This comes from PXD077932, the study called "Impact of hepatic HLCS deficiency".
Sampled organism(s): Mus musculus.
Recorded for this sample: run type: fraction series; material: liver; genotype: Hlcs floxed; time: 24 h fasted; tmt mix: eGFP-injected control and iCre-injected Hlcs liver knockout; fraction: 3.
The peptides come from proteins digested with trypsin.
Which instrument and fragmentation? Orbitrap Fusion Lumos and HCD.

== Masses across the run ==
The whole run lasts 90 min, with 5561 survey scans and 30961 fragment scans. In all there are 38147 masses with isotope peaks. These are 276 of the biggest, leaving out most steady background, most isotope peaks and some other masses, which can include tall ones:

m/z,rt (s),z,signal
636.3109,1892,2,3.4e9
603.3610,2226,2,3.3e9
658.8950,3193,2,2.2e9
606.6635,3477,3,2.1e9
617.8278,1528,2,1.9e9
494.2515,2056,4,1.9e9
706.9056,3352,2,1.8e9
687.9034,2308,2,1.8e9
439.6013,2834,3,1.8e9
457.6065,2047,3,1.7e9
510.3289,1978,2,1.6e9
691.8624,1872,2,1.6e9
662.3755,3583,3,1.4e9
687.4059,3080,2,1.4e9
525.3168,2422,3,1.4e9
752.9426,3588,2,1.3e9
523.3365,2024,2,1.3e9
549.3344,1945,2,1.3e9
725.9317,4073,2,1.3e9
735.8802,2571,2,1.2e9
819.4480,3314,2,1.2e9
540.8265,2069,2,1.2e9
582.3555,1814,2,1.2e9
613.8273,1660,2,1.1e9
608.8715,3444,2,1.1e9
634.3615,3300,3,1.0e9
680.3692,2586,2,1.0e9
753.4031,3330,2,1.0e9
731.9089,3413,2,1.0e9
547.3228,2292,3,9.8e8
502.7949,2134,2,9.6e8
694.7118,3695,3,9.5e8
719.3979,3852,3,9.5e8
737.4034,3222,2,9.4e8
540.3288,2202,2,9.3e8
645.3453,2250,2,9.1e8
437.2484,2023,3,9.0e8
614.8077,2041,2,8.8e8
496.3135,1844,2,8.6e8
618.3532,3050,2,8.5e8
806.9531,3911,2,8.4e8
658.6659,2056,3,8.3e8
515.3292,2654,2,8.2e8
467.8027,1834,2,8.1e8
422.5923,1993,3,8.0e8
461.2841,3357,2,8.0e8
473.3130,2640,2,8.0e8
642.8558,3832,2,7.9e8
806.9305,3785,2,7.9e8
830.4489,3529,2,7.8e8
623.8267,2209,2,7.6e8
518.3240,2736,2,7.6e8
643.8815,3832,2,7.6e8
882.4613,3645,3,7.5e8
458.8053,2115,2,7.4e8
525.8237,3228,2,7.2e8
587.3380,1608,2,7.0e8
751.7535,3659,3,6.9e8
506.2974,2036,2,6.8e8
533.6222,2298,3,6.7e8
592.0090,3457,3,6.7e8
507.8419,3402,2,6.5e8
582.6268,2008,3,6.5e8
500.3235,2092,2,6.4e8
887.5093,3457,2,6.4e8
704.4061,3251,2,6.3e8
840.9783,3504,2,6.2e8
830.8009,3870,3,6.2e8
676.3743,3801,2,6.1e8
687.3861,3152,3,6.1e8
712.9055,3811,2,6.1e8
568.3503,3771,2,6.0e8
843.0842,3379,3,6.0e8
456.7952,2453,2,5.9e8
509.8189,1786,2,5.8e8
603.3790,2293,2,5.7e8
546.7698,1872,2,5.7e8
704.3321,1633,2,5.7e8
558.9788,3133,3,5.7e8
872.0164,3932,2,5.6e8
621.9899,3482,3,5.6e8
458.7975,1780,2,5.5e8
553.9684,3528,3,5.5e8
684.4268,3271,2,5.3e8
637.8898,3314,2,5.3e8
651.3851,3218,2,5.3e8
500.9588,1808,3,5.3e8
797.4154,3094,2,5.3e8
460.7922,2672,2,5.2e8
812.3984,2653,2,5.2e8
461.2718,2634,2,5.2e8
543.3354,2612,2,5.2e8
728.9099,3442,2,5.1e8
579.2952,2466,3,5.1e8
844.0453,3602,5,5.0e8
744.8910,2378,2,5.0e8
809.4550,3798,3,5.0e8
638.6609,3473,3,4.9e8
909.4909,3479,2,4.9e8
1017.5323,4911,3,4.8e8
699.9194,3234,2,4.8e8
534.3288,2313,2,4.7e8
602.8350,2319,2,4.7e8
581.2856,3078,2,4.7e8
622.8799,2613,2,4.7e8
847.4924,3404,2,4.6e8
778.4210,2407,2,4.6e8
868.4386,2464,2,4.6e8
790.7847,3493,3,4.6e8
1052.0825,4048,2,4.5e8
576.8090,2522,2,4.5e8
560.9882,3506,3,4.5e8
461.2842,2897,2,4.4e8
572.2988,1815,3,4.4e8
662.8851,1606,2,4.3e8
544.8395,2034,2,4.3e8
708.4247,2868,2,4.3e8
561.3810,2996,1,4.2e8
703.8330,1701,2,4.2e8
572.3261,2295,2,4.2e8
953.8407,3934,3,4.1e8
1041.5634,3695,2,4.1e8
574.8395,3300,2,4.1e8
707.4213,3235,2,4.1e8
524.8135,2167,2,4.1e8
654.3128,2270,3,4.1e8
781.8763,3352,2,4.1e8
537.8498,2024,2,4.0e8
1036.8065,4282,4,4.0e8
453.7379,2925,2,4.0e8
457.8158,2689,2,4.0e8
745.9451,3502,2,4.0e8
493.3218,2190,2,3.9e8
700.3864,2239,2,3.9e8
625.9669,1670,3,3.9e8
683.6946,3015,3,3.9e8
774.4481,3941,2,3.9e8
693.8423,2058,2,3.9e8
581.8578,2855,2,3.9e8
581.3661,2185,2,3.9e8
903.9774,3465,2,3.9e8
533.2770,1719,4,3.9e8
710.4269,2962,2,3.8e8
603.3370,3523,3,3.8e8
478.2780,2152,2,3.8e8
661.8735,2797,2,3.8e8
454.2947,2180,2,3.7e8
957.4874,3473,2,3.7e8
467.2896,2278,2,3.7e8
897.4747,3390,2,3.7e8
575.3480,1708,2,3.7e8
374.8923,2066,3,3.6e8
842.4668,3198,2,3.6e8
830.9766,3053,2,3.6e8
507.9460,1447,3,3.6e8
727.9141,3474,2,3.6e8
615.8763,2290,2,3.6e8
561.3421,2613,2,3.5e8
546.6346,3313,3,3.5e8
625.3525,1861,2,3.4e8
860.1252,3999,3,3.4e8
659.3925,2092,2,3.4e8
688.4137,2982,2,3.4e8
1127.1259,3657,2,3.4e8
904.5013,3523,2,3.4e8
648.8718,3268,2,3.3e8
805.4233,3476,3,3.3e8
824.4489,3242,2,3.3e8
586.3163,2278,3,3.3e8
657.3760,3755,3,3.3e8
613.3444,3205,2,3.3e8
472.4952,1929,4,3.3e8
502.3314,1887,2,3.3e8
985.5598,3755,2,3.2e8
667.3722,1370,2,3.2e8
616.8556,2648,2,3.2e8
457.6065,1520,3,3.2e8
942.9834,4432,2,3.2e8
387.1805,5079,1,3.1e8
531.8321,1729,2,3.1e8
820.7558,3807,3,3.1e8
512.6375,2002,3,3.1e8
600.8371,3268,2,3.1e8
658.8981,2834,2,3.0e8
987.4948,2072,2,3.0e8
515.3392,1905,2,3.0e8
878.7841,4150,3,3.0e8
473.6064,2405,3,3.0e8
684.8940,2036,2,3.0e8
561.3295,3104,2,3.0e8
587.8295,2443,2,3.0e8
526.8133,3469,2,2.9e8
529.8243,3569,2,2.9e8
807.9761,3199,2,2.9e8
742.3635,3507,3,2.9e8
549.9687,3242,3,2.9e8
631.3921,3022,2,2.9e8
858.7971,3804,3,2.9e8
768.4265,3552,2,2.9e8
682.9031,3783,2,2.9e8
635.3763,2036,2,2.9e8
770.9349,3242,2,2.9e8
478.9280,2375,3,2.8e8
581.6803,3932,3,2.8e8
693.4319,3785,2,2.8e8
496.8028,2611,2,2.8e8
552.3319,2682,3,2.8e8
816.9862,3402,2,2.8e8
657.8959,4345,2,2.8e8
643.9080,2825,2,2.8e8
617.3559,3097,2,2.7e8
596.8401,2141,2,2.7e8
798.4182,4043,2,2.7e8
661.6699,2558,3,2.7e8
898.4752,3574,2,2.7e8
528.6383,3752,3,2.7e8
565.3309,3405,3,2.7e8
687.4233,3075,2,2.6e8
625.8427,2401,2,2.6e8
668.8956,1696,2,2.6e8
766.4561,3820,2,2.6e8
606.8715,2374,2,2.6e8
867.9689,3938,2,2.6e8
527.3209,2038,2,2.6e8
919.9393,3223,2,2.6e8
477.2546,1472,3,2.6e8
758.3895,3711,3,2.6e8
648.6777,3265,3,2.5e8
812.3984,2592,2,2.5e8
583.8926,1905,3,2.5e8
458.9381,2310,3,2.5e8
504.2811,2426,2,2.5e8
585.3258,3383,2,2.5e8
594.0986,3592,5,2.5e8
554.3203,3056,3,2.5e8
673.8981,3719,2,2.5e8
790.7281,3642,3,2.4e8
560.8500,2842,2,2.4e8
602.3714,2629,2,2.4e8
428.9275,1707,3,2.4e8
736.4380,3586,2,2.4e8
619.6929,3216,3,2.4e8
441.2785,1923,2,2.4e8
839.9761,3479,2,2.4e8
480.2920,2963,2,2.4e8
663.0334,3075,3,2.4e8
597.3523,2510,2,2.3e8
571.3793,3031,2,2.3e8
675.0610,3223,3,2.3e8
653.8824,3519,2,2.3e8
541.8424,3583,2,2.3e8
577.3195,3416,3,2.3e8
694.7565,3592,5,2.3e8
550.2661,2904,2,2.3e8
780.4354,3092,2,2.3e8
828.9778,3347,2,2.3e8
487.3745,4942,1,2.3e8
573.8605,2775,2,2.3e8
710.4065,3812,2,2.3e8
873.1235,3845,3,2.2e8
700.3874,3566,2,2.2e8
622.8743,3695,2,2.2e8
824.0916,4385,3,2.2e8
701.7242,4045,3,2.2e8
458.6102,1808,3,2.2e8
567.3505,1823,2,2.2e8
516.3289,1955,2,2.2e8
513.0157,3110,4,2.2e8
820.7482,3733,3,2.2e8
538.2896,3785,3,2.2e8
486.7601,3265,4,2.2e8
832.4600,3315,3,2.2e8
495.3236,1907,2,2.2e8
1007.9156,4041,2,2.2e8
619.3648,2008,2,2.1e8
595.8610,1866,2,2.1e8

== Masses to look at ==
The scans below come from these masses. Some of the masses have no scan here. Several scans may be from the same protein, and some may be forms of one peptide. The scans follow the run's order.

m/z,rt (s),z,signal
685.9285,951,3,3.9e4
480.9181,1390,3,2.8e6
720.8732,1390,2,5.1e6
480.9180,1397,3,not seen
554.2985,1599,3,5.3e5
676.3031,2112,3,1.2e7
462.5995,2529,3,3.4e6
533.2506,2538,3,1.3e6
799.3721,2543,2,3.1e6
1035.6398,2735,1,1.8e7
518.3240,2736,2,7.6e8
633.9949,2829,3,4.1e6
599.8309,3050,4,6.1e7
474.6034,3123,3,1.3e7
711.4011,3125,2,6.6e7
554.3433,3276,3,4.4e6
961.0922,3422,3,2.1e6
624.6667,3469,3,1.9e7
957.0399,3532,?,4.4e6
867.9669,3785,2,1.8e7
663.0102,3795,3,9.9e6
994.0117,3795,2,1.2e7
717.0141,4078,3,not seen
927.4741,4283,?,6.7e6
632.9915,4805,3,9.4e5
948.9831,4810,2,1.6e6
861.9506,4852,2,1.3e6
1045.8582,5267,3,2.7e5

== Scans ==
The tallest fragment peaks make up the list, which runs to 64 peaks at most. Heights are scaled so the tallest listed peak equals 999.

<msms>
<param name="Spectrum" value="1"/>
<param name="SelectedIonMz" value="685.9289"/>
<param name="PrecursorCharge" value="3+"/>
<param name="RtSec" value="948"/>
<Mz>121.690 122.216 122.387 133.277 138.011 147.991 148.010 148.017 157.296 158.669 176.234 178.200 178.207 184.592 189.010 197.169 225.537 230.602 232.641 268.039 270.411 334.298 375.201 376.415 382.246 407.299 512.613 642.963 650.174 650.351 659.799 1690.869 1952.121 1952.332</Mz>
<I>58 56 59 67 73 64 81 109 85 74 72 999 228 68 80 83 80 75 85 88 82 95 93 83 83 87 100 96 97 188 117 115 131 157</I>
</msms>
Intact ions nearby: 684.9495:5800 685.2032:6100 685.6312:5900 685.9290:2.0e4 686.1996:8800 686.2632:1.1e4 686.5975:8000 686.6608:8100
Annotated peaks: none
What it could be: no peptide assigned

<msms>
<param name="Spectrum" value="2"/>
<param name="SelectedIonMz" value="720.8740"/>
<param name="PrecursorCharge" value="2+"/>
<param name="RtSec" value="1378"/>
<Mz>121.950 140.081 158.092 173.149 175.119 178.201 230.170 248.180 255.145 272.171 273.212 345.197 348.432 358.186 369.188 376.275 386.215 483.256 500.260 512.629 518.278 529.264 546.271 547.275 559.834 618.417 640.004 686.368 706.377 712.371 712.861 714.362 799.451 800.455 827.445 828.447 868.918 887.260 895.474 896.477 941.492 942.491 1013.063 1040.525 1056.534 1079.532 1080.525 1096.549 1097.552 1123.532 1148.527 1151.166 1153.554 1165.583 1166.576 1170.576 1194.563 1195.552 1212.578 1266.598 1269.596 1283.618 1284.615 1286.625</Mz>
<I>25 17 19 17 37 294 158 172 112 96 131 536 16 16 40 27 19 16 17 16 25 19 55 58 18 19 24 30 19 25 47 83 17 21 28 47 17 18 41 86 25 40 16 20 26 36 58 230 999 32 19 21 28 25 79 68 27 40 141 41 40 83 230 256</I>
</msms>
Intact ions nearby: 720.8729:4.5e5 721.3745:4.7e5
Annotated peaks:
175.119,y(1)
272.171,y(2)
386.215,y(3)
500.260,y(4)
895.474,y(8)
1096.549,y(11)
345.197,b(1)
546.271,b(4)
714.362,b(6)
827.445,b(7)
941.492,b(8)
158.092,y(1)-NH3
255.145,y(2)-NH3
369.188,y(3)-NH3
1079.532,y(11)-NH3
518.278,a(4)
686.368,a(6)
799.451,a(7)
230.170,cleaved tag
What it could be:
1. (tmt)-N(deam)GGSPALNNNPR 0.99
Source protein: Phospholipid phosphatase 3 (Plpp3, Q99JY8)

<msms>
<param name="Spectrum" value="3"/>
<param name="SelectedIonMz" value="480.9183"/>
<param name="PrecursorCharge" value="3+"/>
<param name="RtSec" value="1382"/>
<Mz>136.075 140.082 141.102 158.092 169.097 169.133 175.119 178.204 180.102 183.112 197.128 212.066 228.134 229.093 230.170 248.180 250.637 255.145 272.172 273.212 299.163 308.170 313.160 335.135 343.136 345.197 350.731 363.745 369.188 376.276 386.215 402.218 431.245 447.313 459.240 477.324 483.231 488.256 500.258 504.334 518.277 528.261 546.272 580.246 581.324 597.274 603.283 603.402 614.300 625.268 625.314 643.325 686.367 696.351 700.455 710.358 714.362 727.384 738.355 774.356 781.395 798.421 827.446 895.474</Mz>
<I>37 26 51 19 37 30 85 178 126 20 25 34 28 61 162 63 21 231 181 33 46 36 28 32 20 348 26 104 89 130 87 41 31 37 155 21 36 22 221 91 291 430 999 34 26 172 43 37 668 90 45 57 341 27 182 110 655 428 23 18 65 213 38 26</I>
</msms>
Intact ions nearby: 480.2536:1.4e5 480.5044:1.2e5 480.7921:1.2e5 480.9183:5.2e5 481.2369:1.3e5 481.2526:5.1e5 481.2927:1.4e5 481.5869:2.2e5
Same neutral mass as scan 2, at another charge and at about the same time. The peaks in common include that scan's b(4), b(6), b(7), y(1), y(2), y(3), y(4) and y(8).
Annotated peaks:
175.119,y(1)
272.172,y(2)
386.215,y(3)
500.258,y(4)
614.300,y(5)
727.384,y(6)
798.421,y(7)
895.474,y(8)
345.197,b(1)
402.218,b(2)
459.240,b(3)
546.272,b(4)
643.325,b(5)
714.362,b(6)
827.446,b(7)
158.092,y(1)-NH3
255.145,y(2)-NH3
369.188,y(3)-NH3
483.231,y(4)-NH3
597.274,y(5)-NH3
710.358,y(6)-NH3
781.395,y(7)-NH3
528.261,b(4)-H2O
625.314,b(5)-H2O
696.351,b(6)-H2O
431.245,a(3)
518.277,a(4)
686.367,a(6)
141.102,internal PA-CO
169.097,internal PA
228.134,internal LN
229.093,internal NN
343.136,internal NNN
230.170,cleaved tag
What it could be:
1. (tmt)-N(deam)GGSPALNNNPR 0.99
Source protein: Phospholipid phosphatase 3 (Plpp3, Q99JY8)

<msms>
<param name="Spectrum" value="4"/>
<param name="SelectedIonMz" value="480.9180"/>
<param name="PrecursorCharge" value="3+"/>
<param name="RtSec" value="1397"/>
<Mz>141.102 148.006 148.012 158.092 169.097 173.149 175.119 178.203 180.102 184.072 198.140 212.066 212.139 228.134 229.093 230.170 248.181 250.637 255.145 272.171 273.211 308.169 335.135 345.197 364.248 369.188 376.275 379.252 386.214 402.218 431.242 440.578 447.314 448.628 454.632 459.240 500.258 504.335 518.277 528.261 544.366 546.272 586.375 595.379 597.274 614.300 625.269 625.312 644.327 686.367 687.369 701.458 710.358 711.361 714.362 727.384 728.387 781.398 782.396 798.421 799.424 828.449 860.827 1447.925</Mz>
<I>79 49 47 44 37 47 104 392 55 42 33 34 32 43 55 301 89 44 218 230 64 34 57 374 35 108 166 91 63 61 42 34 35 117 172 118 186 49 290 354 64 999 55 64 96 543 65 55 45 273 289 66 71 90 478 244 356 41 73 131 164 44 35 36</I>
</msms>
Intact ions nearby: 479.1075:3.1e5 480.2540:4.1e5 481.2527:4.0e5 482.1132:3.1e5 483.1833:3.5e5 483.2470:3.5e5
Same precursor as scan 3 and at about the same time. Shared peaks include scan 3's b(6), y(1), y(2), y(3), y(4), y(5), y(6) and y(7).
Annotated peaks:
175.119,y(1)
272.171,y(2)
386.214,y(3)
500.258,y(4)
614.300,y(5)
727.384,y(6)
798.421,y(7)
345.197,b(1)
402.218,b(2)
459.240,b(3)
546.272,b(4)
714.362,b(6)
158.092,y(1)-NH3
255.145,y(2)-NH3
369.188,y(3)-NH3
597.274,y(5)-NH3
710.358,y(6)-NH3
781.398,y(7)-NH3
528.261,b(4)-H2O
625.312,b(5)-H2O
431.242,a(3)
518.277,a(4)
686.367,a(6)
141.102,internal PA-CO
169.097,internal PA
228.134,internal LN
229.093,internal NN
230.170,cleaved tag
What it could be:
1. (tmt)-N(deam)GGSPALNNNPR 0.99
Source protein: Phospholipid phosphatase 3 (Plpp3, Q99JY8)

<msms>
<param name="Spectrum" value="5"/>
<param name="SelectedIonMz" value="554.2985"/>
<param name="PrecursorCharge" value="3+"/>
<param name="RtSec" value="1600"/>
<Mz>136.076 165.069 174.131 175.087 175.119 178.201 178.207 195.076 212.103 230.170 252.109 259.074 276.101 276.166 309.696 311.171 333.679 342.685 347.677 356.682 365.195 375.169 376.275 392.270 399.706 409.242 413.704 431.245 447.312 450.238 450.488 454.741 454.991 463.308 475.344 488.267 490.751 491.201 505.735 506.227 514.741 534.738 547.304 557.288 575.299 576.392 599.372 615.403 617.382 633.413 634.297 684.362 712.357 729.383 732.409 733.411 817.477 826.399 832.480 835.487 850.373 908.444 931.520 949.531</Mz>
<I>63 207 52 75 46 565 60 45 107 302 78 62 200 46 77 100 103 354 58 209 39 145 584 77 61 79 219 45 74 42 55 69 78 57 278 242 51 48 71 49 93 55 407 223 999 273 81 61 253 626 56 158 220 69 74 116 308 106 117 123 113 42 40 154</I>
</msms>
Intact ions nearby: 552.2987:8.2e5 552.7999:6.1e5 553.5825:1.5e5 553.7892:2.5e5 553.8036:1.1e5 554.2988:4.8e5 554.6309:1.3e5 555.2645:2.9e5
Annotated peaks:
376.275,y(1)
475.344,y(2)
576.392,y(3)
633.413,y(4)
835.487,y(5)
949.531,y(6)
431.245,b(3)
488.267,b(4)
575.299,b(5)
712.357,b(6)
356.682,b(6)^2
826.399,b(7)
413.704,b(7)^2
514.741,b(8)^2
615.403,y(4)-H2O
817.477,y(5)-H2O
409.242,y(5)-H2O^2
931.520,y(6)-H2O
557.288,b(5)-H2O
347.677,b(6)-H2O^2
505.735,b(8)-H2O^2
506.227,b(8)-NH3^2
534.738,b(9)-NH3^2
547.304,a(5)
684.362,a(6)
252.109,internal HN
230.170,cleaved tag
What it could be:
1. (tmt)-GGSGSHNW(ox)GTVK(tmt) 0.90
Source protein: SERPINE1 mRNA-binding protein 1 (Serbp1, Q9CY58)

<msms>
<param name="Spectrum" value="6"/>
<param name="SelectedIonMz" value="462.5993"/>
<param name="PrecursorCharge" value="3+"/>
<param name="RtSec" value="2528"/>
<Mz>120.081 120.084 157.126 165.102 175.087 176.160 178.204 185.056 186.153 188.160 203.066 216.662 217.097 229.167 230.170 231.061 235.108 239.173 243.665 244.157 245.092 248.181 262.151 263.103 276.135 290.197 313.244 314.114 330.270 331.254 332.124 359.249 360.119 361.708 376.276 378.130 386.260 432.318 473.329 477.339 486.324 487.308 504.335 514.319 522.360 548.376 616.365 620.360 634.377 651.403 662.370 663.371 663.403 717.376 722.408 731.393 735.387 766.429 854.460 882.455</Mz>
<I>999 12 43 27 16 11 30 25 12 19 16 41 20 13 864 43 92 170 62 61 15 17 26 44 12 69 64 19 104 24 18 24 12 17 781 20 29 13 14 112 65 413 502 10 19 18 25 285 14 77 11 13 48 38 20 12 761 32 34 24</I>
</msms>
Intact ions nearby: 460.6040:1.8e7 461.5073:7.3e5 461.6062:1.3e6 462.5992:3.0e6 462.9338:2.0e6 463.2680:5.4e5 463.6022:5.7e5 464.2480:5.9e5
Annotated peaks:
376.276,y(1)
504.335,y(2)
651.403,y(3)
766.429,y(4)
620.360,b(3)
735.387,b(4)
882.455,b(5)
359.249,y(1)-NH3
486.324,y(2)-H2O
487.308,y(2)-NH3
244.157,y(2)-NH3^2
634.377,y(3)-NH3
717.376,b(4)-H2O
330.270,a(1)
477.339,a(2)
854.460,a(5)
203.066,internal DD-CO
231.061,internal DD
235.108,internal FD-CO
263.103,internal FD
276.135,internal FQ
378.130,internal FDD
120.081,imm. F
230.170,cleaved tag
What it could be:
1. (tmt)-KFDDFQK(tmt) 0.45
2. K(tmt)FDDFQK(tmt) 0.20
Source protein: Spectrin alpha chain, non-erythrocytic 1 (Sptan1, P16546), if the peptide is right

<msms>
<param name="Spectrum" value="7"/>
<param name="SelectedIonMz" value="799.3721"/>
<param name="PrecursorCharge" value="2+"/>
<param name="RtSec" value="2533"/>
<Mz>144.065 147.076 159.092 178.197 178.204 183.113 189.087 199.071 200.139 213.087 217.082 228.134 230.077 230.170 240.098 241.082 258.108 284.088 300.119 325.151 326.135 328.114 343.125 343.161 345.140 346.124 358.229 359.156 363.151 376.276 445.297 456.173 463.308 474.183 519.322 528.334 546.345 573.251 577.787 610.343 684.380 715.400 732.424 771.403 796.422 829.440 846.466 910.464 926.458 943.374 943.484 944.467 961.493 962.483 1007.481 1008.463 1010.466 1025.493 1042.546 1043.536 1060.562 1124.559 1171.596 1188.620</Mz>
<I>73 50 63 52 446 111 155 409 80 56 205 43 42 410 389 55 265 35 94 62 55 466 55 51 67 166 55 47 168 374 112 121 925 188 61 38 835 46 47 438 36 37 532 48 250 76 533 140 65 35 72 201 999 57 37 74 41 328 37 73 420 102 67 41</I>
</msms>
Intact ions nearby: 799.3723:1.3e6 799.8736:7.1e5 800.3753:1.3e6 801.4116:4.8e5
Annotated peaks:
376.276,y(1)
463.308,y(2)
610.343,y(3)
796.422,y(4)
910.464,y(5)
1025.493,y(6)
1124.559,y(7)
217.082,b(2)
346.124,b(3)
474.183,b(4)
573.251,b(5)
445.297,y(2)-H2O
546.345,y(3)-CH4SO
732.424,y(4)-CH4SO
846.466,y(5)-CH4SO
961.493,y(6)-CH4SO
1007.481,y(6)-H2O
1008.463,y(6)-NH3
1060.562,y(7)-CH4SO
1188.620,y(8)-CH4SO
199.071,b(2)-H2O
328.114,b(3)-H2O
456.173,b(4)-H2O
189.087,a(2)
343.161,internal QVD
359.156,internal TEQ
159.092,imm. W
230.170,cleaved tag
What it could be:
1. DTEQVDNWM(ox)SK(tmt) 0.99
Source protein: Spectrin alpha chain, non-erythrocytic 1 (Sptan1, P16546)

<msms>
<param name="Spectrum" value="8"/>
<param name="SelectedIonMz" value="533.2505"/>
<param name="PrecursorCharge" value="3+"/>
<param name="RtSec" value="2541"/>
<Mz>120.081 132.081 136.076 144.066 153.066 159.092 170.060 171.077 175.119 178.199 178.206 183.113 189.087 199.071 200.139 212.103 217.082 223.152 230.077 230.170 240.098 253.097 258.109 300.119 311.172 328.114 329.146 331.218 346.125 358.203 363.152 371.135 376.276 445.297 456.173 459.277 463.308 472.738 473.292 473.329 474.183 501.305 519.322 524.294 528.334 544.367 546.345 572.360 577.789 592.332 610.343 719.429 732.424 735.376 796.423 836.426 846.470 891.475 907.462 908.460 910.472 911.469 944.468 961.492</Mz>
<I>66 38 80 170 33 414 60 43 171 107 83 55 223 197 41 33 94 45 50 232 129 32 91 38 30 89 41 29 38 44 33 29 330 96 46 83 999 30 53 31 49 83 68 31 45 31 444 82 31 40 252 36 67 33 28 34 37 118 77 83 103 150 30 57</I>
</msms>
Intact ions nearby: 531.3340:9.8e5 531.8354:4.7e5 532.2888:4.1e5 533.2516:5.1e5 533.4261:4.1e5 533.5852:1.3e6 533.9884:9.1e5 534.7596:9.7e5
Same neutral mass as scan 7, at another charge and at about the same time. Recurring here: scan 7's b(2), b(3), b(4), y(1), y(2), y(3), y(4) and y(5).
Annotated peaks:
376.276,y(1)
463.308,y(2)
610.343,y(3)
796.423,y(4)
910.472,y(5)
217.082,b(2)
346.125,b(3)
474.183,b(4)
445.297,y(2)-H2O
223.152,y(2)-H2O^2
546.345,y(3)-CH4SO
592.332,y(3)-H2O
732.424,y(4)-CH4SO
846.470,y(5)-CH4SO
961.492,y(6)-CH4SO
199.071,b(2)-H2O
328.114,b(3)-H2O
456.173,b(4)-H2O
189.087,a(2)
230.077,internal DN
240.098,internal EQ-H2O
258.109,internal EQ
329.146,internal VDN
159.092,imm. W
230.170,cleaved tag
What it could be:
1. DTEQVDNWM(ox)SK(tmt) 0.99
Source protein: Spectrin alpha chain, non-erythrocytic 1 (Sptan1, P16546)

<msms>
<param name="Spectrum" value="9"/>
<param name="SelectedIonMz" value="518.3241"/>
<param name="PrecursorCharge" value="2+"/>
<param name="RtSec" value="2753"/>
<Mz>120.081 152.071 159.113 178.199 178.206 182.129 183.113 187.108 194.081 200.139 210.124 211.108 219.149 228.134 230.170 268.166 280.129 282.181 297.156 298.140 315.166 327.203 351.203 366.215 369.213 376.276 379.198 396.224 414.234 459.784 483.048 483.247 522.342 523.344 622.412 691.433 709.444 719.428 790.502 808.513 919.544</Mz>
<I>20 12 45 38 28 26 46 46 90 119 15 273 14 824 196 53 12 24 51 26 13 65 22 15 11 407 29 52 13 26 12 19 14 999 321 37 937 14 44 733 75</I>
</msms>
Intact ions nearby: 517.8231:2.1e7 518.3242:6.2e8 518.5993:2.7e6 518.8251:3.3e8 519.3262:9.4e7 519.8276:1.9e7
Annotated peaks:
376.276,y(1)
523.344,y(2)
622.412,y(3)
709.444,y(4)
808.513,y(5)
228.134,b(2)
327.203,b(3)
414.234,b(4)
691.433,y(4)-H2O
790.502,y(5)-H2O
919.544,y(6)-NH3
459.784,y(6)-H2O^2
210.124,b(2)-H2O
211.108,b(2)-NH3
396.224,b(4)-H2O
200.139,a(2)
159.113,internal VS-CO
187.108,internal VS
297.156,internal QVS-H2O
315.166,internal QVS
120.081,imm. F
230.170,cleaved tag
What it could be:
1. VQVSVFK(tmt) 0.99
Source protein: Argininosuccinate synthase (Ass1, P16460)

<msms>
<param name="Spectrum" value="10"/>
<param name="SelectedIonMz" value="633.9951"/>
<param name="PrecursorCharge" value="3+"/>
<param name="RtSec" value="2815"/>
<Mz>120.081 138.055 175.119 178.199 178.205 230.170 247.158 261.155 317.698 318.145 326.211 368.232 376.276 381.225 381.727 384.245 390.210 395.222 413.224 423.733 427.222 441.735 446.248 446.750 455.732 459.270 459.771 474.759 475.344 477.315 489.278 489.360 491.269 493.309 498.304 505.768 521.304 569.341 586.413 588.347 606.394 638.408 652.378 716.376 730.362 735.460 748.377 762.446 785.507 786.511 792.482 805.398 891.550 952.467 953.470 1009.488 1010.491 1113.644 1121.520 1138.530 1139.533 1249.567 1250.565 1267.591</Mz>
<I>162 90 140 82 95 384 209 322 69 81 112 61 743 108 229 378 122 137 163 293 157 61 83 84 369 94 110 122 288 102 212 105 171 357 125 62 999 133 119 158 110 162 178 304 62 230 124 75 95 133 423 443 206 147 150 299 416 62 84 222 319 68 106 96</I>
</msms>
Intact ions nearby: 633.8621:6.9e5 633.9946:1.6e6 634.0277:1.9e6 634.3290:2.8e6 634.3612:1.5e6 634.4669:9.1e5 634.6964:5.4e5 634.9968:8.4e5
Annotated peaks:
175.119,y(1)
390.210,y(3)
489.278,y(4)
588.347,y(5)
748.377,y(6)
805.398,y(7)
952.467,y(8)
1009.488,y(9)
1138.530,y(10)
384.245,b(2)
521.304,b(3)
261.155,b(3)^2
317.698,b(4)^2
762.446,b(5)
381.727,b(5)^2
446.248,b(6)^2
474.759,b(7)^2
730.362,y(6)-H2O
1249.567,y(11)-NH3
493.309,a(3)
120.081,imm. F
230.170,cleaved tag
446.750,b(6)^2 isotope
953.470,y(8) isotope
What it could be:
1. (tmt)-PGHLQEGFGC(cam)VVTNR 0.99
Source protein: SERPINE1 mRNA-binding protein 1 (Serbp1, Q9CY58)

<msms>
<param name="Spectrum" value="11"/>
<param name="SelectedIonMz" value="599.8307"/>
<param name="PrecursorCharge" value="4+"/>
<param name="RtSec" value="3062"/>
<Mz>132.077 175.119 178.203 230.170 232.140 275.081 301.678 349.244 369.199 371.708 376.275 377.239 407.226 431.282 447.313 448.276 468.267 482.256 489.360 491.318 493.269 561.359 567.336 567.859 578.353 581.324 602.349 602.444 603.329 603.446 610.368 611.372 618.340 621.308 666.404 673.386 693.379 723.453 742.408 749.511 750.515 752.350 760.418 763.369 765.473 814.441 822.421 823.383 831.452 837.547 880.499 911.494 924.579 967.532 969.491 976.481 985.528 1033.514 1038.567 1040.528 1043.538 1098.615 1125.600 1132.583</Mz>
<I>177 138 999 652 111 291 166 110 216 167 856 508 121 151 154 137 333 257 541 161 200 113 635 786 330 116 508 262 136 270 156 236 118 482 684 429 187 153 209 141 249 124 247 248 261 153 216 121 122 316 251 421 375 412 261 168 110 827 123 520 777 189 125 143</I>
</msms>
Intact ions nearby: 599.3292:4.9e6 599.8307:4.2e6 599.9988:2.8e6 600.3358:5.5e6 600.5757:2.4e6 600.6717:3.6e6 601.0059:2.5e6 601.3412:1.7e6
Annotated peaks:
175.119,y(1)
814.441,y(7)
911.494,y(8)
482.256,b(2)
581.324,b(3)
985.528,b(6)
493.269,b(6)^2
1098.615,b(7)
618.340,b(8)^2
831.452,b(12)-H2O^2
230.170,cleaved tag
What it could be:
1. (tmt)-DHVYLQLHHLPPEQLATR 0.90
Source protein: Succinate dehydrogenase [ubiquinone] flavoprotein subunit, mitochondrial (Sdha, Q8K2B3)
Probable second peptide in the scan: (tmt)-FPQASASDVVVVHGR, 3+, precursor 600.00. Ions: y(2) 232.140, y(3) 369.199, y(4) 468.267, y(5) 567.336, b(3) 602.349, y(6) 666.404, b(4) 673.386, b(5) 760.418, y(7) 765.473, y(8) 880.499, y(9) 967.532, b(8) 1033.514, y(10) 1038.567, y(11) 1125.600, b(9) 1132.583

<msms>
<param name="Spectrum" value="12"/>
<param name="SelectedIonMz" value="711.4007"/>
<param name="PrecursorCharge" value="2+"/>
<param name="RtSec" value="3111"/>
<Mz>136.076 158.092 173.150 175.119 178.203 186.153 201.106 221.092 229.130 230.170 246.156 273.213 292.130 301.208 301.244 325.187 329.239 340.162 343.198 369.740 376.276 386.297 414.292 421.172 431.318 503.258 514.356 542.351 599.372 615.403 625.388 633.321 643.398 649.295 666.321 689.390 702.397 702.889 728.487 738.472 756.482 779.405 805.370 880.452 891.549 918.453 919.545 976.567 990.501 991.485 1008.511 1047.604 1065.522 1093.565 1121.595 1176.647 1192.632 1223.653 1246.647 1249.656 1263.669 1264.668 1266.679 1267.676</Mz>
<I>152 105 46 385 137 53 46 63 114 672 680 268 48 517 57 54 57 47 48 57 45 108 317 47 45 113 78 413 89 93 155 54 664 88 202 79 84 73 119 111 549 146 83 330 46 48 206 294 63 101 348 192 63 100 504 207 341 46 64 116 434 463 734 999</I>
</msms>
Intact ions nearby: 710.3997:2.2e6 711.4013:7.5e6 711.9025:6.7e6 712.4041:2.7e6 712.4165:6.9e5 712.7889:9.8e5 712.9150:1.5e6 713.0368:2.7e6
Annotated peaks:
175.119,y(1)
246.156,y(2)
503.258,y(5)
666.321,y(6)
779.405,y(7)
880.452,y(8)
1008.511,y(9)
1121.595,y(10)
301.208,b(1)
414.292,b(2)
542.351,b(3)
643.398,b(4)
756.482,b(5)
919.545,b(6)
976.567,b(7)
1047.604,b(8)
1176.647,b(9)
158.092,y(1)-NH3
229.130,y(2)-NH3
649.295,y(6)-NH3
990.501,y(9)-H2O
991.485,y(9)-NH3
625.388,b(4)-H2O
738.472,b(5)-H2O
273.213,a(1)
386.297,a(2)
514.356,a(3)
615.403,a(4)
728.487,a(5)
891.549,a(6)
702.397,parent-H2O^2
702.889,parent-NH3^2
221.092,internal YG
292.130,internal YGA
325.187,internal LQT-H2O
343.198,internal LQT
421.172,internal YGAE
136.076,imm. Y
230.170,cleaved tag
What it could be:
1. (tmt)-ALQTIYGAEAR 0.99
Source protein: Succinate dehydrogenase [ubiquinone] flavoprotein subunit, mitochondrial (Sdha, Q8K2B3)

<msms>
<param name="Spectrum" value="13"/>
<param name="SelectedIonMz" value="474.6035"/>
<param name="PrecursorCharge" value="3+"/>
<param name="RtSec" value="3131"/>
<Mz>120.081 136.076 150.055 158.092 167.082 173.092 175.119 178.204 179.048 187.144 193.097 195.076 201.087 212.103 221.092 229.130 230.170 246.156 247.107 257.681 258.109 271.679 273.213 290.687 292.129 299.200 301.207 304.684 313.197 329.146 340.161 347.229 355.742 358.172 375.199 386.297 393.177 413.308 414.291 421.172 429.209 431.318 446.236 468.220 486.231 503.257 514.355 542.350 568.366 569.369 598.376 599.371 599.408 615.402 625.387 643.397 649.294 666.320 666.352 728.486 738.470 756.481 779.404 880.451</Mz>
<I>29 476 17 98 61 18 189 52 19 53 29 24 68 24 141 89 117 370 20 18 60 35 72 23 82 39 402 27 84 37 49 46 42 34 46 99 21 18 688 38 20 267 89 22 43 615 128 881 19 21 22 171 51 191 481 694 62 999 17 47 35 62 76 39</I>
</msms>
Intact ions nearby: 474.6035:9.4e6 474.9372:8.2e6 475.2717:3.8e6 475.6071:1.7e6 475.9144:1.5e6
The same neutral mass as scan 12, in a different charge state and at about the same time. Shared peaks include scan 12's b(4), b(5), y(1), y(2), y(5), y(6), y(7) and y(8).
Annotated peaks:
175.119,y(1)
246.156,y(2)
375.199,y(3)
446.236,y(4)
503.257,y(5)
666.320,y(6)
779.404,y(7)
880.451,y(8)
301.207,b(1)
414.291,b(2)
542.350,b(3)
643.397,b(4)
756.481,b(5)
158.092,y(1)-NH3
229.130,y(2)-NH3
358.172,y(3)-NH3
429.209,y(4)-NH3
486.231,y(5)-NH3
649.294,y(6)-NH3
625.387,b(4)-H2O
738.470,b(5)-H2O
273.213,a(1)
386.297,a(2)
514.355,a(3)
615.402,a(4)
728.486,a(5)
173.092,internal AE-CO
193.097,internal YG-CO
201.087,internal AE
221.092,internal YG
258.109,internal GAE
292.129,internal YGA
329.146,internal GAEA
421.172,internal YGAE
136.076,imm. Y
230.170,cleaved tag
What it could be:
1. (tmt)-ALQTIYGAEAR 0.99
Source protein: Succinate dehydrogenase [ubiquinone] flavoprotein subunit, mitochondrial (Sdha, Q8K2B3)

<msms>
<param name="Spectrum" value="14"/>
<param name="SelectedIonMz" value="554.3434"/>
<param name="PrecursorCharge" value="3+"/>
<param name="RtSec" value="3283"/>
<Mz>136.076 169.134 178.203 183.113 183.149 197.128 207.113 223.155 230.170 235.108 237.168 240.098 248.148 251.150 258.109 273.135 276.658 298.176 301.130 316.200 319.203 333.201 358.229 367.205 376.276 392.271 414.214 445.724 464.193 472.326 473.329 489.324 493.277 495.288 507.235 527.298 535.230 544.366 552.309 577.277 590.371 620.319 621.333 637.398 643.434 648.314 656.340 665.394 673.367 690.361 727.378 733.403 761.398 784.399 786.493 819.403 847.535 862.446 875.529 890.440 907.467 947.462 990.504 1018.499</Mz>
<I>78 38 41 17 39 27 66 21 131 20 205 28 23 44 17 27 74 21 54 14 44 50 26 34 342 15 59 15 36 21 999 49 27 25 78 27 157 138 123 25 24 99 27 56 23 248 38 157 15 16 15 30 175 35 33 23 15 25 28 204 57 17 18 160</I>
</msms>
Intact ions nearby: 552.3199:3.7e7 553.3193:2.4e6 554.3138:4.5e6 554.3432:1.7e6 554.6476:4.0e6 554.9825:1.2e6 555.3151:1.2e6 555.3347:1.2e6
Annotated peaks:
376.276,y(1)
473.329,y(2)
237.168,y(2)^2
786.493,y(5)
358.229,b(1)
495.288,b(2)
248.148,b(2)^2
552.309,b(3)
276.658,b(3)^2
665.394,b(4)
333.201,b(4)^2
875.529,b(6)
637.398,a(4)
847.535,a(6)
298.176,internal VTP
230.170,cleaved tag
What it could be:
1. (tmt)-QHGIPIP(ox)VTPK(tmt) 0.40
2. (tmt)-QHGIPIPVTP(ox)K(tmt) 0.15
Source protein: Argininosuccinate synthase (Ass1, P16460), if the peptide is right

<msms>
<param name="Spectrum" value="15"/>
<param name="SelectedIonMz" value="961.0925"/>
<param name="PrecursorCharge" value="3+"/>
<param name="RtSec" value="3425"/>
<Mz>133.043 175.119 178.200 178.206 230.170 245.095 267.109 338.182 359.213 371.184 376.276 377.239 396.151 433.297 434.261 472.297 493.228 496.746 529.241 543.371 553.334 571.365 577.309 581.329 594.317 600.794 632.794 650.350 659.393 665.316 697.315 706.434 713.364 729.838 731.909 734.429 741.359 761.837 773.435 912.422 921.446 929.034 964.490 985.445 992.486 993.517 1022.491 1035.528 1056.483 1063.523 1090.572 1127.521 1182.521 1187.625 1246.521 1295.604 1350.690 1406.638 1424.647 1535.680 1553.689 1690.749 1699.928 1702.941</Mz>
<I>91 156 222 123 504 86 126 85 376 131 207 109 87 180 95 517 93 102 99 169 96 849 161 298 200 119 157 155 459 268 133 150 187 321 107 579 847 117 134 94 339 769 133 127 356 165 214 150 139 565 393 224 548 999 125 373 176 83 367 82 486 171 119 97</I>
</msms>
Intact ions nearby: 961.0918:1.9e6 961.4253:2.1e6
Annotated peaks:
175.119,y(1)
338.182,y(2)
493.228,y(8)^2
1246.521,y(10)
377.239,b(1)
434.261,b(2)
581.329,b(3)
741.359,b(4)
985.445,b(6)
1056.483,b(7)
1127.521,b(8)
632.794,b(9)^2
697.315,b(10)^2
761.837,b(11)^2
577.309,y(5)-CH4SO
921.446,y(8)-CH4SO
1022.491,y(9)-CH4SO
1182.521,y(10)-CH4SO
1295.604,y(11)-CH4SO
1424.647,y(12)-CH4SO
1553.689,y(13)-CH4SO
1690.749,y(14)-CH4SO
992.486,b(7)-CH4SO
1063.523,b(8)-CH4SO
553.334,a(3)
713.364,a(4)
133.043,imm. C(cam)
230.170,cleaved tag
What it could be:
1. (tmt)-FGFC(cam)PM(ox)AAHEEIC(cam)TTNEGVM(ox)YR 0.99
Source protein: Fibronectin (Fn1, P11276)

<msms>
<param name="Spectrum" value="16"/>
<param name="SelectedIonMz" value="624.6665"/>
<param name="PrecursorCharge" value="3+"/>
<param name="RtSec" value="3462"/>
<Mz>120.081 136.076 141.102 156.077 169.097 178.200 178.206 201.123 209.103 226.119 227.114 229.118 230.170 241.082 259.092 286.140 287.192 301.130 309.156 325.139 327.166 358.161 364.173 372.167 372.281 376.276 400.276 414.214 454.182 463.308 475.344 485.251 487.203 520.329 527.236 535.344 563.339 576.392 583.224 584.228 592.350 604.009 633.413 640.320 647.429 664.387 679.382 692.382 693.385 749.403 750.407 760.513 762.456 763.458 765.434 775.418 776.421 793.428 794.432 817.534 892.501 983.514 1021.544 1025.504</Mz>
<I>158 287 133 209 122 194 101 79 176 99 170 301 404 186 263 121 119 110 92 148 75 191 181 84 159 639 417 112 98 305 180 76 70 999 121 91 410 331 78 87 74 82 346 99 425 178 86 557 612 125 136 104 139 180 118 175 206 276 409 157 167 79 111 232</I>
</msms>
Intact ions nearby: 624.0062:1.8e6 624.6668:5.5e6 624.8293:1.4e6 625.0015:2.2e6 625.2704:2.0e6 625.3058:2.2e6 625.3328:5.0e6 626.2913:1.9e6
Annotated peaks:
156.077,y(1)
227.114,y(2)
364.173,y(3)
527.236,y(4)
640.320,y(5)
287.192,b(1)
400.276,b(2)
563.339,b(3)
692.382,b(4)
793.428,b(5)
209.103,y(2)-H2O
775.418,b(5)-H2O
372.281,a(2)
535.344,a(3)
664.387,a(4)
765.434,a(5)
226.119,internal PAG
327.166,internal TPAG
372.167,internal YHA
414.214,internal LYH
485.251,internal LYHA
136.076,imm. Y
230.170,cleaved tag
What it could be:
1. (tmt)-GIYETPAGTILYHAH 0.99
Source protein: Argininosuccinate synthase (Ass1, P16460)

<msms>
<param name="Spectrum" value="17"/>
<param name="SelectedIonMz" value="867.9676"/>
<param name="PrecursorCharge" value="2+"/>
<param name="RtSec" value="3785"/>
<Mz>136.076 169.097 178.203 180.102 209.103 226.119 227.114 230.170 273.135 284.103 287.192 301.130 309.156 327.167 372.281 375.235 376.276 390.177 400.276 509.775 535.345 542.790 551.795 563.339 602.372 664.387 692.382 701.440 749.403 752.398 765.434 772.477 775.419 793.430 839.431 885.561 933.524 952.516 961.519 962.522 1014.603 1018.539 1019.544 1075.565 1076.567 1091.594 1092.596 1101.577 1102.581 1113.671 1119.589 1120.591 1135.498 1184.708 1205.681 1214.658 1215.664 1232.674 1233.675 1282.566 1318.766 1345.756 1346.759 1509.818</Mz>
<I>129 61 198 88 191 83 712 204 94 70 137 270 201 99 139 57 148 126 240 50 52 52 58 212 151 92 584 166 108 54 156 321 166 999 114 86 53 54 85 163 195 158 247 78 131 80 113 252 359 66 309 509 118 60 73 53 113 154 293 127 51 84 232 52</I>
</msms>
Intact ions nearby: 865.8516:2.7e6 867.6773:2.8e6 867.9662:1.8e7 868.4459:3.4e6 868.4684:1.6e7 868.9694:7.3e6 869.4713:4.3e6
Against scan 16, the neutral mass is about 137.06 Da lighter. Shared peaks include scan 16's b(1), b(2), b(3), b(4) and b(5). Moved by the same mass: that scan's y(3) to 227.114 (y(2) here), y(4) to 390.177 (y(3) here).
Annotated peaks:
227.114,y(2)
390.177,y(3)
287.192,b(1)
400.276,b(2)
563.339,b(3)
692.382,b(4)
793.430,b(5)
961.519,b(7)
1018.539,b(8)
1119.589,b(9)
1232.674,b(10)
1345.756,b(11)
209.103,y(2)-H2O
775.419,b(5)-H2O
1101.577,b(9)-H2O
1214.658,b(10)-H2O
372.281,a(2)
535.345,a(3)
664.387,a(4)
765.434,a(5)
933.524,a(7)
1091.594,a(9)
169.097,internal PA
226.119,internal PAG
273.135,internal YH-CO
301.130,internal YH
327.167,internal TPAG
136.076,imm. Y
230.170,cleaved tag
What it could be:
1. (tmt)-GIYETPAGTILYHA 0.99
Source protein: Argininosuccinate synthase (Ass1, P16460)

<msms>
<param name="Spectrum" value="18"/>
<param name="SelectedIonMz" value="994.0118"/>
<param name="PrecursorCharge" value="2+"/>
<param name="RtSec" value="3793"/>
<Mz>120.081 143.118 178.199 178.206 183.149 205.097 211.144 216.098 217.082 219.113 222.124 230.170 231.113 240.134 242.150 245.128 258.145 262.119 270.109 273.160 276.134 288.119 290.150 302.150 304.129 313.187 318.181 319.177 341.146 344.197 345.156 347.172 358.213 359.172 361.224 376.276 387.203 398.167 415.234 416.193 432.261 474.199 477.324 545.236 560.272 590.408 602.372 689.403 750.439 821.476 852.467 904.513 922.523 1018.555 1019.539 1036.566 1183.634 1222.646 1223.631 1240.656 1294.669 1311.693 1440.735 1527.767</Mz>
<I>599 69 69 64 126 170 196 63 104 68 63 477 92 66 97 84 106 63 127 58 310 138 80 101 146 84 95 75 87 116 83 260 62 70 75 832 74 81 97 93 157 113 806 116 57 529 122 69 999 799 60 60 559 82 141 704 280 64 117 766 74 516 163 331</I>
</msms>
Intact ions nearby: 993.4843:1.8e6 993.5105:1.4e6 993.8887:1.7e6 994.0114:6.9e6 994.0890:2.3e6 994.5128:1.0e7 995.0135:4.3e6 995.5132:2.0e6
Annotated peaks:
376.276,y(1)
477.324,y(2)
590.408,y(3)
750.439,y(4)
821.476,y(5)
922.523,y(6)
1036.566,y(7)
1183.634,y(8)
1240.656,y(9)
1311.693,y(10)
1440.735,y(11)
1527.767,y(12)
290.150,b(3)
347.172,b(4)
904.513,y(6)-H2O
1018.555,y(7)-H2O
1019.539,y(7)-NH3
1222.646,y(9)-H2O
1223.631,y(9)-NH3
1294.669,y(10)-NH3
319.177,a(4)
205.097,internal FG
216.098,internal NT
217.082,internal SE
219.113,internal AF
240.134,internal GLS-H2O
258.145,internal GLS
262.119,internal FN
270.109,internal SEA-H2O
276.134,internal AFG
288.119,internal SEA
318.181,internal FGL
345.156,internal AC(cam)L
120.081,imm. F
230.170,cleaved tag
What it could be:
1. AAFGLSEAGFNTAC(cam)LTK(tmt) 0.99
Source protein: Succinate dehydrogenase [ubiquinone] flavoprotein subunit, mitochondrial (Sdha, Q8K2B3)

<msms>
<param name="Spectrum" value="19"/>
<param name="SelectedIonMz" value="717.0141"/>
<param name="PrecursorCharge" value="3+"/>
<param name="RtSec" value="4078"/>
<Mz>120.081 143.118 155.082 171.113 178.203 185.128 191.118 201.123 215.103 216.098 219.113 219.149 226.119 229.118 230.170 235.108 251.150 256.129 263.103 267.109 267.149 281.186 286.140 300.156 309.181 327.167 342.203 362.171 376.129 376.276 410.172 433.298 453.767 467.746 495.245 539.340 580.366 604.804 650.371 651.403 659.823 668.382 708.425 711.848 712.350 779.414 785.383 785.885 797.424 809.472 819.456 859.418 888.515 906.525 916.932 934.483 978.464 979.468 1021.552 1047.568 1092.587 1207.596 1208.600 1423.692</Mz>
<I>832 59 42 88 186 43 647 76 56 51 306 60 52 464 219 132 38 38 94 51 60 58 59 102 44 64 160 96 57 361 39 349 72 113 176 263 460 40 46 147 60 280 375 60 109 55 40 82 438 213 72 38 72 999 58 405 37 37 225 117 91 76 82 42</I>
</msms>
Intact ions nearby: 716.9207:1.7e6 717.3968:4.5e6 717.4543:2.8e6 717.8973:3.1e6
Annotated peaks:
376.276,y(1)
539.340,y(2)
668.382,y(3)
797.424,y(4)
934.483,y(5)
467.746,y(5)^2
1047.568,y(6)
1207.596,y(7)
711.848,y(9)^2
785.383,y(10)^2
219.113,b(2)
650.371,y(3)-H2O
779.414,y(4)-H2O
659.823,y(8)-NH3^2
191.118,a(2)
362.171,internal FVD
376.129,internal SQC(cam)
410.172,internal DFF
120.081,imm. F
230.170,cleaved tag
1208.600,y(7) isotope
What it could be:
1. AFVDFFSQC(cam)LHEEYK(tmt) 0.99
Source protein: Very-long-chain 3-oxoacyl-CoA reductase (Hsd17b12, O70503)

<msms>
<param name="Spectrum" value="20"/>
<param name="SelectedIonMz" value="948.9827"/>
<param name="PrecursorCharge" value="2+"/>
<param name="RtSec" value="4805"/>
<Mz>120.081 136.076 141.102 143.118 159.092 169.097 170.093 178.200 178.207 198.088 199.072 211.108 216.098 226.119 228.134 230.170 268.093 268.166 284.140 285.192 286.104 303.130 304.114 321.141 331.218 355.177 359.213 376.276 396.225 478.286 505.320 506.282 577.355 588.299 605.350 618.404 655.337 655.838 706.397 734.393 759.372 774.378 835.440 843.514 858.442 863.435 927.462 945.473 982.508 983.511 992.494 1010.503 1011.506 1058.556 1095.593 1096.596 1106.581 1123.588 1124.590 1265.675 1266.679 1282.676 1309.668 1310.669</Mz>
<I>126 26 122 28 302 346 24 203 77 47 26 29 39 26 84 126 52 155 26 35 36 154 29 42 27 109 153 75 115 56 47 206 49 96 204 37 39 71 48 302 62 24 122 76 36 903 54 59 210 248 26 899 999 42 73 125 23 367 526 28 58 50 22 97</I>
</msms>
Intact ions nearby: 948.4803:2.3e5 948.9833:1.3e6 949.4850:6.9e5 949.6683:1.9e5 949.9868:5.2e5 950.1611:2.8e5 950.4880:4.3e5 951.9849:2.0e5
Annotated peaks:
321.141,y(3)
588.299,y(6)
774.378,y(7)
359.213,b(1)
506.282,b(2)
605.350,b(3)
734.393,b(4)
863.435,b(5)
1010.503,b(6)
1123.588,b(7)
1309.668,b(8)
303.130,y(3)-H2O
304.114,y(3)-NH3
992.494,b(6)-H2O
331.218,a(1)
478.286,a(2)
577.355,a(3)
706.397,a(4)
835.440,a(5)
982.508,a(6)
1095.593,a(7)
141.102,internal PA-CO
169.097,internal PA
198.088,internal QS-H2O
216.098,internal QS
228.134,internal VQ
268.166,internal PAV
284.140,internal WP
355.177,internal WPA
396.225,internal PAVQ
120.081,imm. F
159.092,imm. W
230.170,cleaved tag
983.511,a(6) isotope
1011.506,b(6) isotope
What it could be:
1. (tmt)-EFVEEFIWPAVQSS 0.99
Source protein: Argininosuccinate synthase (Ass1, P16460)

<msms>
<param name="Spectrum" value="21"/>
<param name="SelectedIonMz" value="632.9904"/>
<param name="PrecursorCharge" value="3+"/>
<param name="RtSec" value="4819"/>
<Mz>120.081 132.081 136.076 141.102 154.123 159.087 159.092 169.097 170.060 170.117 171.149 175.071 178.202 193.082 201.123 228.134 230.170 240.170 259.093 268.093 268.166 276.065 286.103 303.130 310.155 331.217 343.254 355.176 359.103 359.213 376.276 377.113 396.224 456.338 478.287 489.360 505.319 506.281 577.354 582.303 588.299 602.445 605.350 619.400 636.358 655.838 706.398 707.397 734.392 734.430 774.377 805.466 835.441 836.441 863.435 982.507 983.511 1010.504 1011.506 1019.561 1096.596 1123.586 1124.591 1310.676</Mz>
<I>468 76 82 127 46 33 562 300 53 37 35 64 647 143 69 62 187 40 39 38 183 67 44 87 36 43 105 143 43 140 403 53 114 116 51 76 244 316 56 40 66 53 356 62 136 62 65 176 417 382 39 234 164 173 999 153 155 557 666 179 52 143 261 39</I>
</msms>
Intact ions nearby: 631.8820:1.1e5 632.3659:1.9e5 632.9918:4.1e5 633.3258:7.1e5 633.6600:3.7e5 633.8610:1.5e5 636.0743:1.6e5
The same neutral mass as scan 20, in a different charge state and at about the same time. Shared peaks include scan 20's b(2), b(3), b(4), b(5), b(6), b(7), y(6) and y(7).
Annotated peaks:
193.082,y(2)
588.299,y(6)
774.377,y(7)
359.213,b(1)
506.281,b(2)
605.350,b(3)
734.392,b(4)
863.435,b(5)
1010.504,b(6)
1123.586,b(7)
175.071,y(2)-H2O
303.130,y(3)-H2O
331.217,a(1)
478.287,a(2)
577.354,a(3)
706.398,a(4)
835.441,a(5)
982.507,a(6)
141.102,internal PA-CO
169.097,internal PA
228.134,internal VQ
259.093,internal EE
268.166,internal PAV
355.176,internal WPA
396.224,internal PAVQ
120.081,imm. F
159.092,imm. W
230.170,cleaved tag
836.441,a(5) isotope
983.511,a(6) isotope
1011.506,b(6) isotope
What it could be:
1. (tmt)-EFVEEFIWPAVQSS 0.99
Source protein: Argininosuccinate synthase (Ass1, P16460)

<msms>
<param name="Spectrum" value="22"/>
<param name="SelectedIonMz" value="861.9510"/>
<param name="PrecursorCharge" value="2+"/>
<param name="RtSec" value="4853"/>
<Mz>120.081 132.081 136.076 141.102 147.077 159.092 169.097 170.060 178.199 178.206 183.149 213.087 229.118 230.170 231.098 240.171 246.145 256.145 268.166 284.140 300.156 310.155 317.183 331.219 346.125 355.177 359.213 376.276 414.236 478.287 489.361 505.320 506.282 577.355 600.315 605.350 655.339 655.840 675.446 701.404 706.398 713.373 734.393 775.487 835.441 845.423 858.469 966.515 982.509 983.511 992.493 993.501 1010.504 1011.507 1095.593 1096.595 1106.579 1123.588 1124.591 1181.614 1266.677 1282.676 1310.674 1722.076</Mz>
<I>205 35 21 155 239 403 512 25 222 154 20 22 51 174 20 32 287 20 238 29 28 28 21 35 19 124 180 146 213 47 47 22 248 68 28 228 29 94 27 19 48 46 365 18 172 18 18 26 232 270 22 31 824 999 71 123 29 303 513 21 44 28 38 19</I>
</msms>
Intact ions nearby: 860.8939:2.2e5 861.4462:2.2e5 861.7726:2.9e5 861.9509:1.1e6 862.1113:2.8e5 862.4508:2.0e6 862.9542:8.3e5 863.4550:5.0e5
Compared with scan 21, this peptide measures about 174.06 Da lighter. Recurring here: that scan's b(1), b(2), b(3), b(4), b(6) and b(7). Shifted by that mass: scan 21's y(6) to 414.236 (y(4) here), y(7) to 600.315 (y(5) here).
Annotated peaks:
147.077,y(1)
246.145,y(2)
317.183,y(3)
414.236,y(4)
600.315,y(5)
359.213,b(1)
506.282,b(2)
605.350,b(3)
734.393,b(4)
1010.504,b(6)
1123.588,b(7)
229.118,y(2)-NH3
300.156,y(3)-NH3
845.423,b(5)-H2O
992.493,b(6)-H2O
331.219,a(1)
478.287,a(2)
577.355,a(3)
706.398,a(4)
982.509,a(6)
1095.593,a(7)
141.102,internal PA-CO
169.097,internal PA
256.145,internal WP-CO
268.166,internal PAV
284.140,internal WP
355.177,internal WPA
120.081,imm. F
159.092,imm. W
230.170,cleaved tag
983.511,a(6) isotope
1011.507,b(6) isotope
What it could be:
1. (tmt)-EFVEEFIWPAVQ 0.99
Source protein: Argininosuccinate synthase (Ass1, P16460)

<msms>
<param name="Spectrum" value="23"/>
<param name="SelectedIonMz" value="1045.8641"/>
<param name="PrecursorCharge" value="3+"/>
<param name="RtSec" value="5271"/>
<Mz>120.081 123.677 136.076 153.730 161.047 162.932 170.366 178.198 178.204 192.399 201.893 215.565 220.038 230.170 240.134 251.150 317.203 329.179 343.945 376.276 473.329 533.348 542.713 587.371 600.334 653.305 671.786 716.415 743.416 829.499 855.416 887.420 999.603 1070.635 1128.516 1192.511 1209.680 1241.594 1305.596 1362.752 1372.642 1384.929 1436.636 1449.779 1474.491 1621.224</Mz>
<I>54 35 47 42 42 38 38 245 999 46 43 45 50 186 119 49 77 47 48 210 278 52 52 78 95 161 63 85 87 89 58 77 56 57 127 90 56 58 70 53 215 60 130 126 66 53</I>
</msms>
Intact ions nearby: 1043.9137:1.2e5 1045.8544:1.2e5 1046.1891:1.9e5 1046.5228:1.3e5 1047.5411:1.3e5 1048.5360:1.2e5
Annotated peaks:
376.276,y(1)
473.329,y(2)
587.371,y(3)
716.415,y(4)
829.499,y(5)
999.603,y(7)
1070.635,y(8)
1362.752,y(10)
1449.779,y(11)
317.203,b(1)
600.334,b(3)
1192.511,b(8)
1305.596,b(9)
1436.636,b(10)
887.420,b(13)^2
1128.516,b(8)-CH4SO
1241.594,b(9)-CH4SO
1372.642,b(10)-CH4SO
136.076,imm. Y
230.170,cleaved tag
What it could be:
1. (tmt)-SPWSM(ox)DENLMHISYEAGILENPK(tmt) 0.90
Source protein: Argininosuccinate synthase (Ass1, P16460)

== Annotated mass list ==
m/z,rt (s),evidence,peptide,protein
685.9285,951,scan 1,unlabelled,-
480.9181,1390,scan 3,(tmt)-N(deam)GGSPALNNNPR,Plpp3
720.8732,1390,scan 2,(tmt)-N(deam)GGSPALNNNPR,Plpp3
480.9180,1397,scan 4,(tmt)-N(deam)GGSPALNNNPR,Plpp3
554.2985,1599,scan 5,(tmt)-GGSGSHNW(ox)GTVK(tmt),Serbp1
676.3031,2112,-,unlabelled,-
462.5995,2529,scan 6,(tmt)-KFDDFQK(tmt) (only a guess),"Sptan1, if the peptide is right"
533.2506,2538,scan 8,DTEQVDNWM(ox)SK(tmt),Sptan1
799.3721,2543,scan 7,DTEQVDNWM(ox)SK(tmt),Sptan1
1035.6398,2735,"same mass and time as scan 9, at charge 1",VQVSVFK(tmt),Ass1
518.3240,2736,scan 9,VQVSVFK(tmt),Ass1
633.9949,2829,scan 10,(tmt)-PGHLQEGFGC(cam)VVTNR,Serbp1
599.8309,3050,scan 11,(tmt)-DHVYLQLHHLPPEQLATR,Sdha
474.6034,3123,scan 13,(tmt)-ALQTIYGAEAR,Sdha
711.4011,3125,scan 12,(tmt)-ALQTIYGAEAR,Sdha
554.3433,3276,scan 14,(tmt)-QHGIPIP(ox)VTPK(tmt) (only a guess),"Ass1, if the peptide is right"
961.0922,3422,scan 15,(tmt)-FGFC(cam)PM(ox)AAHEEIC(cam)TTNEGVM(ox)YR,Fn1
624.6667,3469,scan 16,(tmt)-GIYETPAGTILYHAH,Ass1
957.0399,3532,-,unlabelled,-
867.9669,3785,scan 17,(tmt)-GIYETPAGTILYHA,Ass1
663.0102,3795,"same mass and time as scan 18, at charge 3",AAFGLSEAGFNTAC(cam)LTK(tmt),Sdha
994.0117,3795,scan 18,AAFGLSEAGFNTAC(cam)LTK(tmt),Sdha
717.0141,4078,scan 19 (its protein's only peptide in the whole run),AFVDFFSQC(cam)LHEEYK(tmt),Hsd17b12 (rests on one peptide)
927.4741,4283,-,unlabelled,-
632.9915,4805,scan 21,(tmt)-EFVEEFIWPAVQSS,Ass1
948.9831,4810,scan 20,(tmt)-EFVEEFIWPAVQSS,Ass1
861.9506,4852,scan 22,(tmt)-EFVEEFIWPAVQ,Ass1
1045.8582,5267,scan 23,(tmt)-SPWSM(ox)DENLMHISYEAGILENPK(tmt),Ass1

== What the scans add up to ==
- Scans 5 and 10: 2 peptides of SERPINE1 mRNA-binding protein 1 (Serbp1, Q9CY58). These scans cover residues 2-16 and 217-228 of its 407 residues.
- Scans 9, 16, 17, 20, 21, 22 and 23: 6 peptides of Argininosuccinate synthase (Ass1, P16460). These scans cover residues 67-80, 177-199, 280-294 and 349-355 of its 412 residues. Scan 14 may belong here too.
- Scans 11, 12, 13 and 18: 3 peptides of Succinate dehydrogenase [ubiquinone] flavoprotein subunit, mitochondrial (Sdha, Q8K2B3). These scans cover residues 76-92, 362-379 and 575-585 of its 664 residues.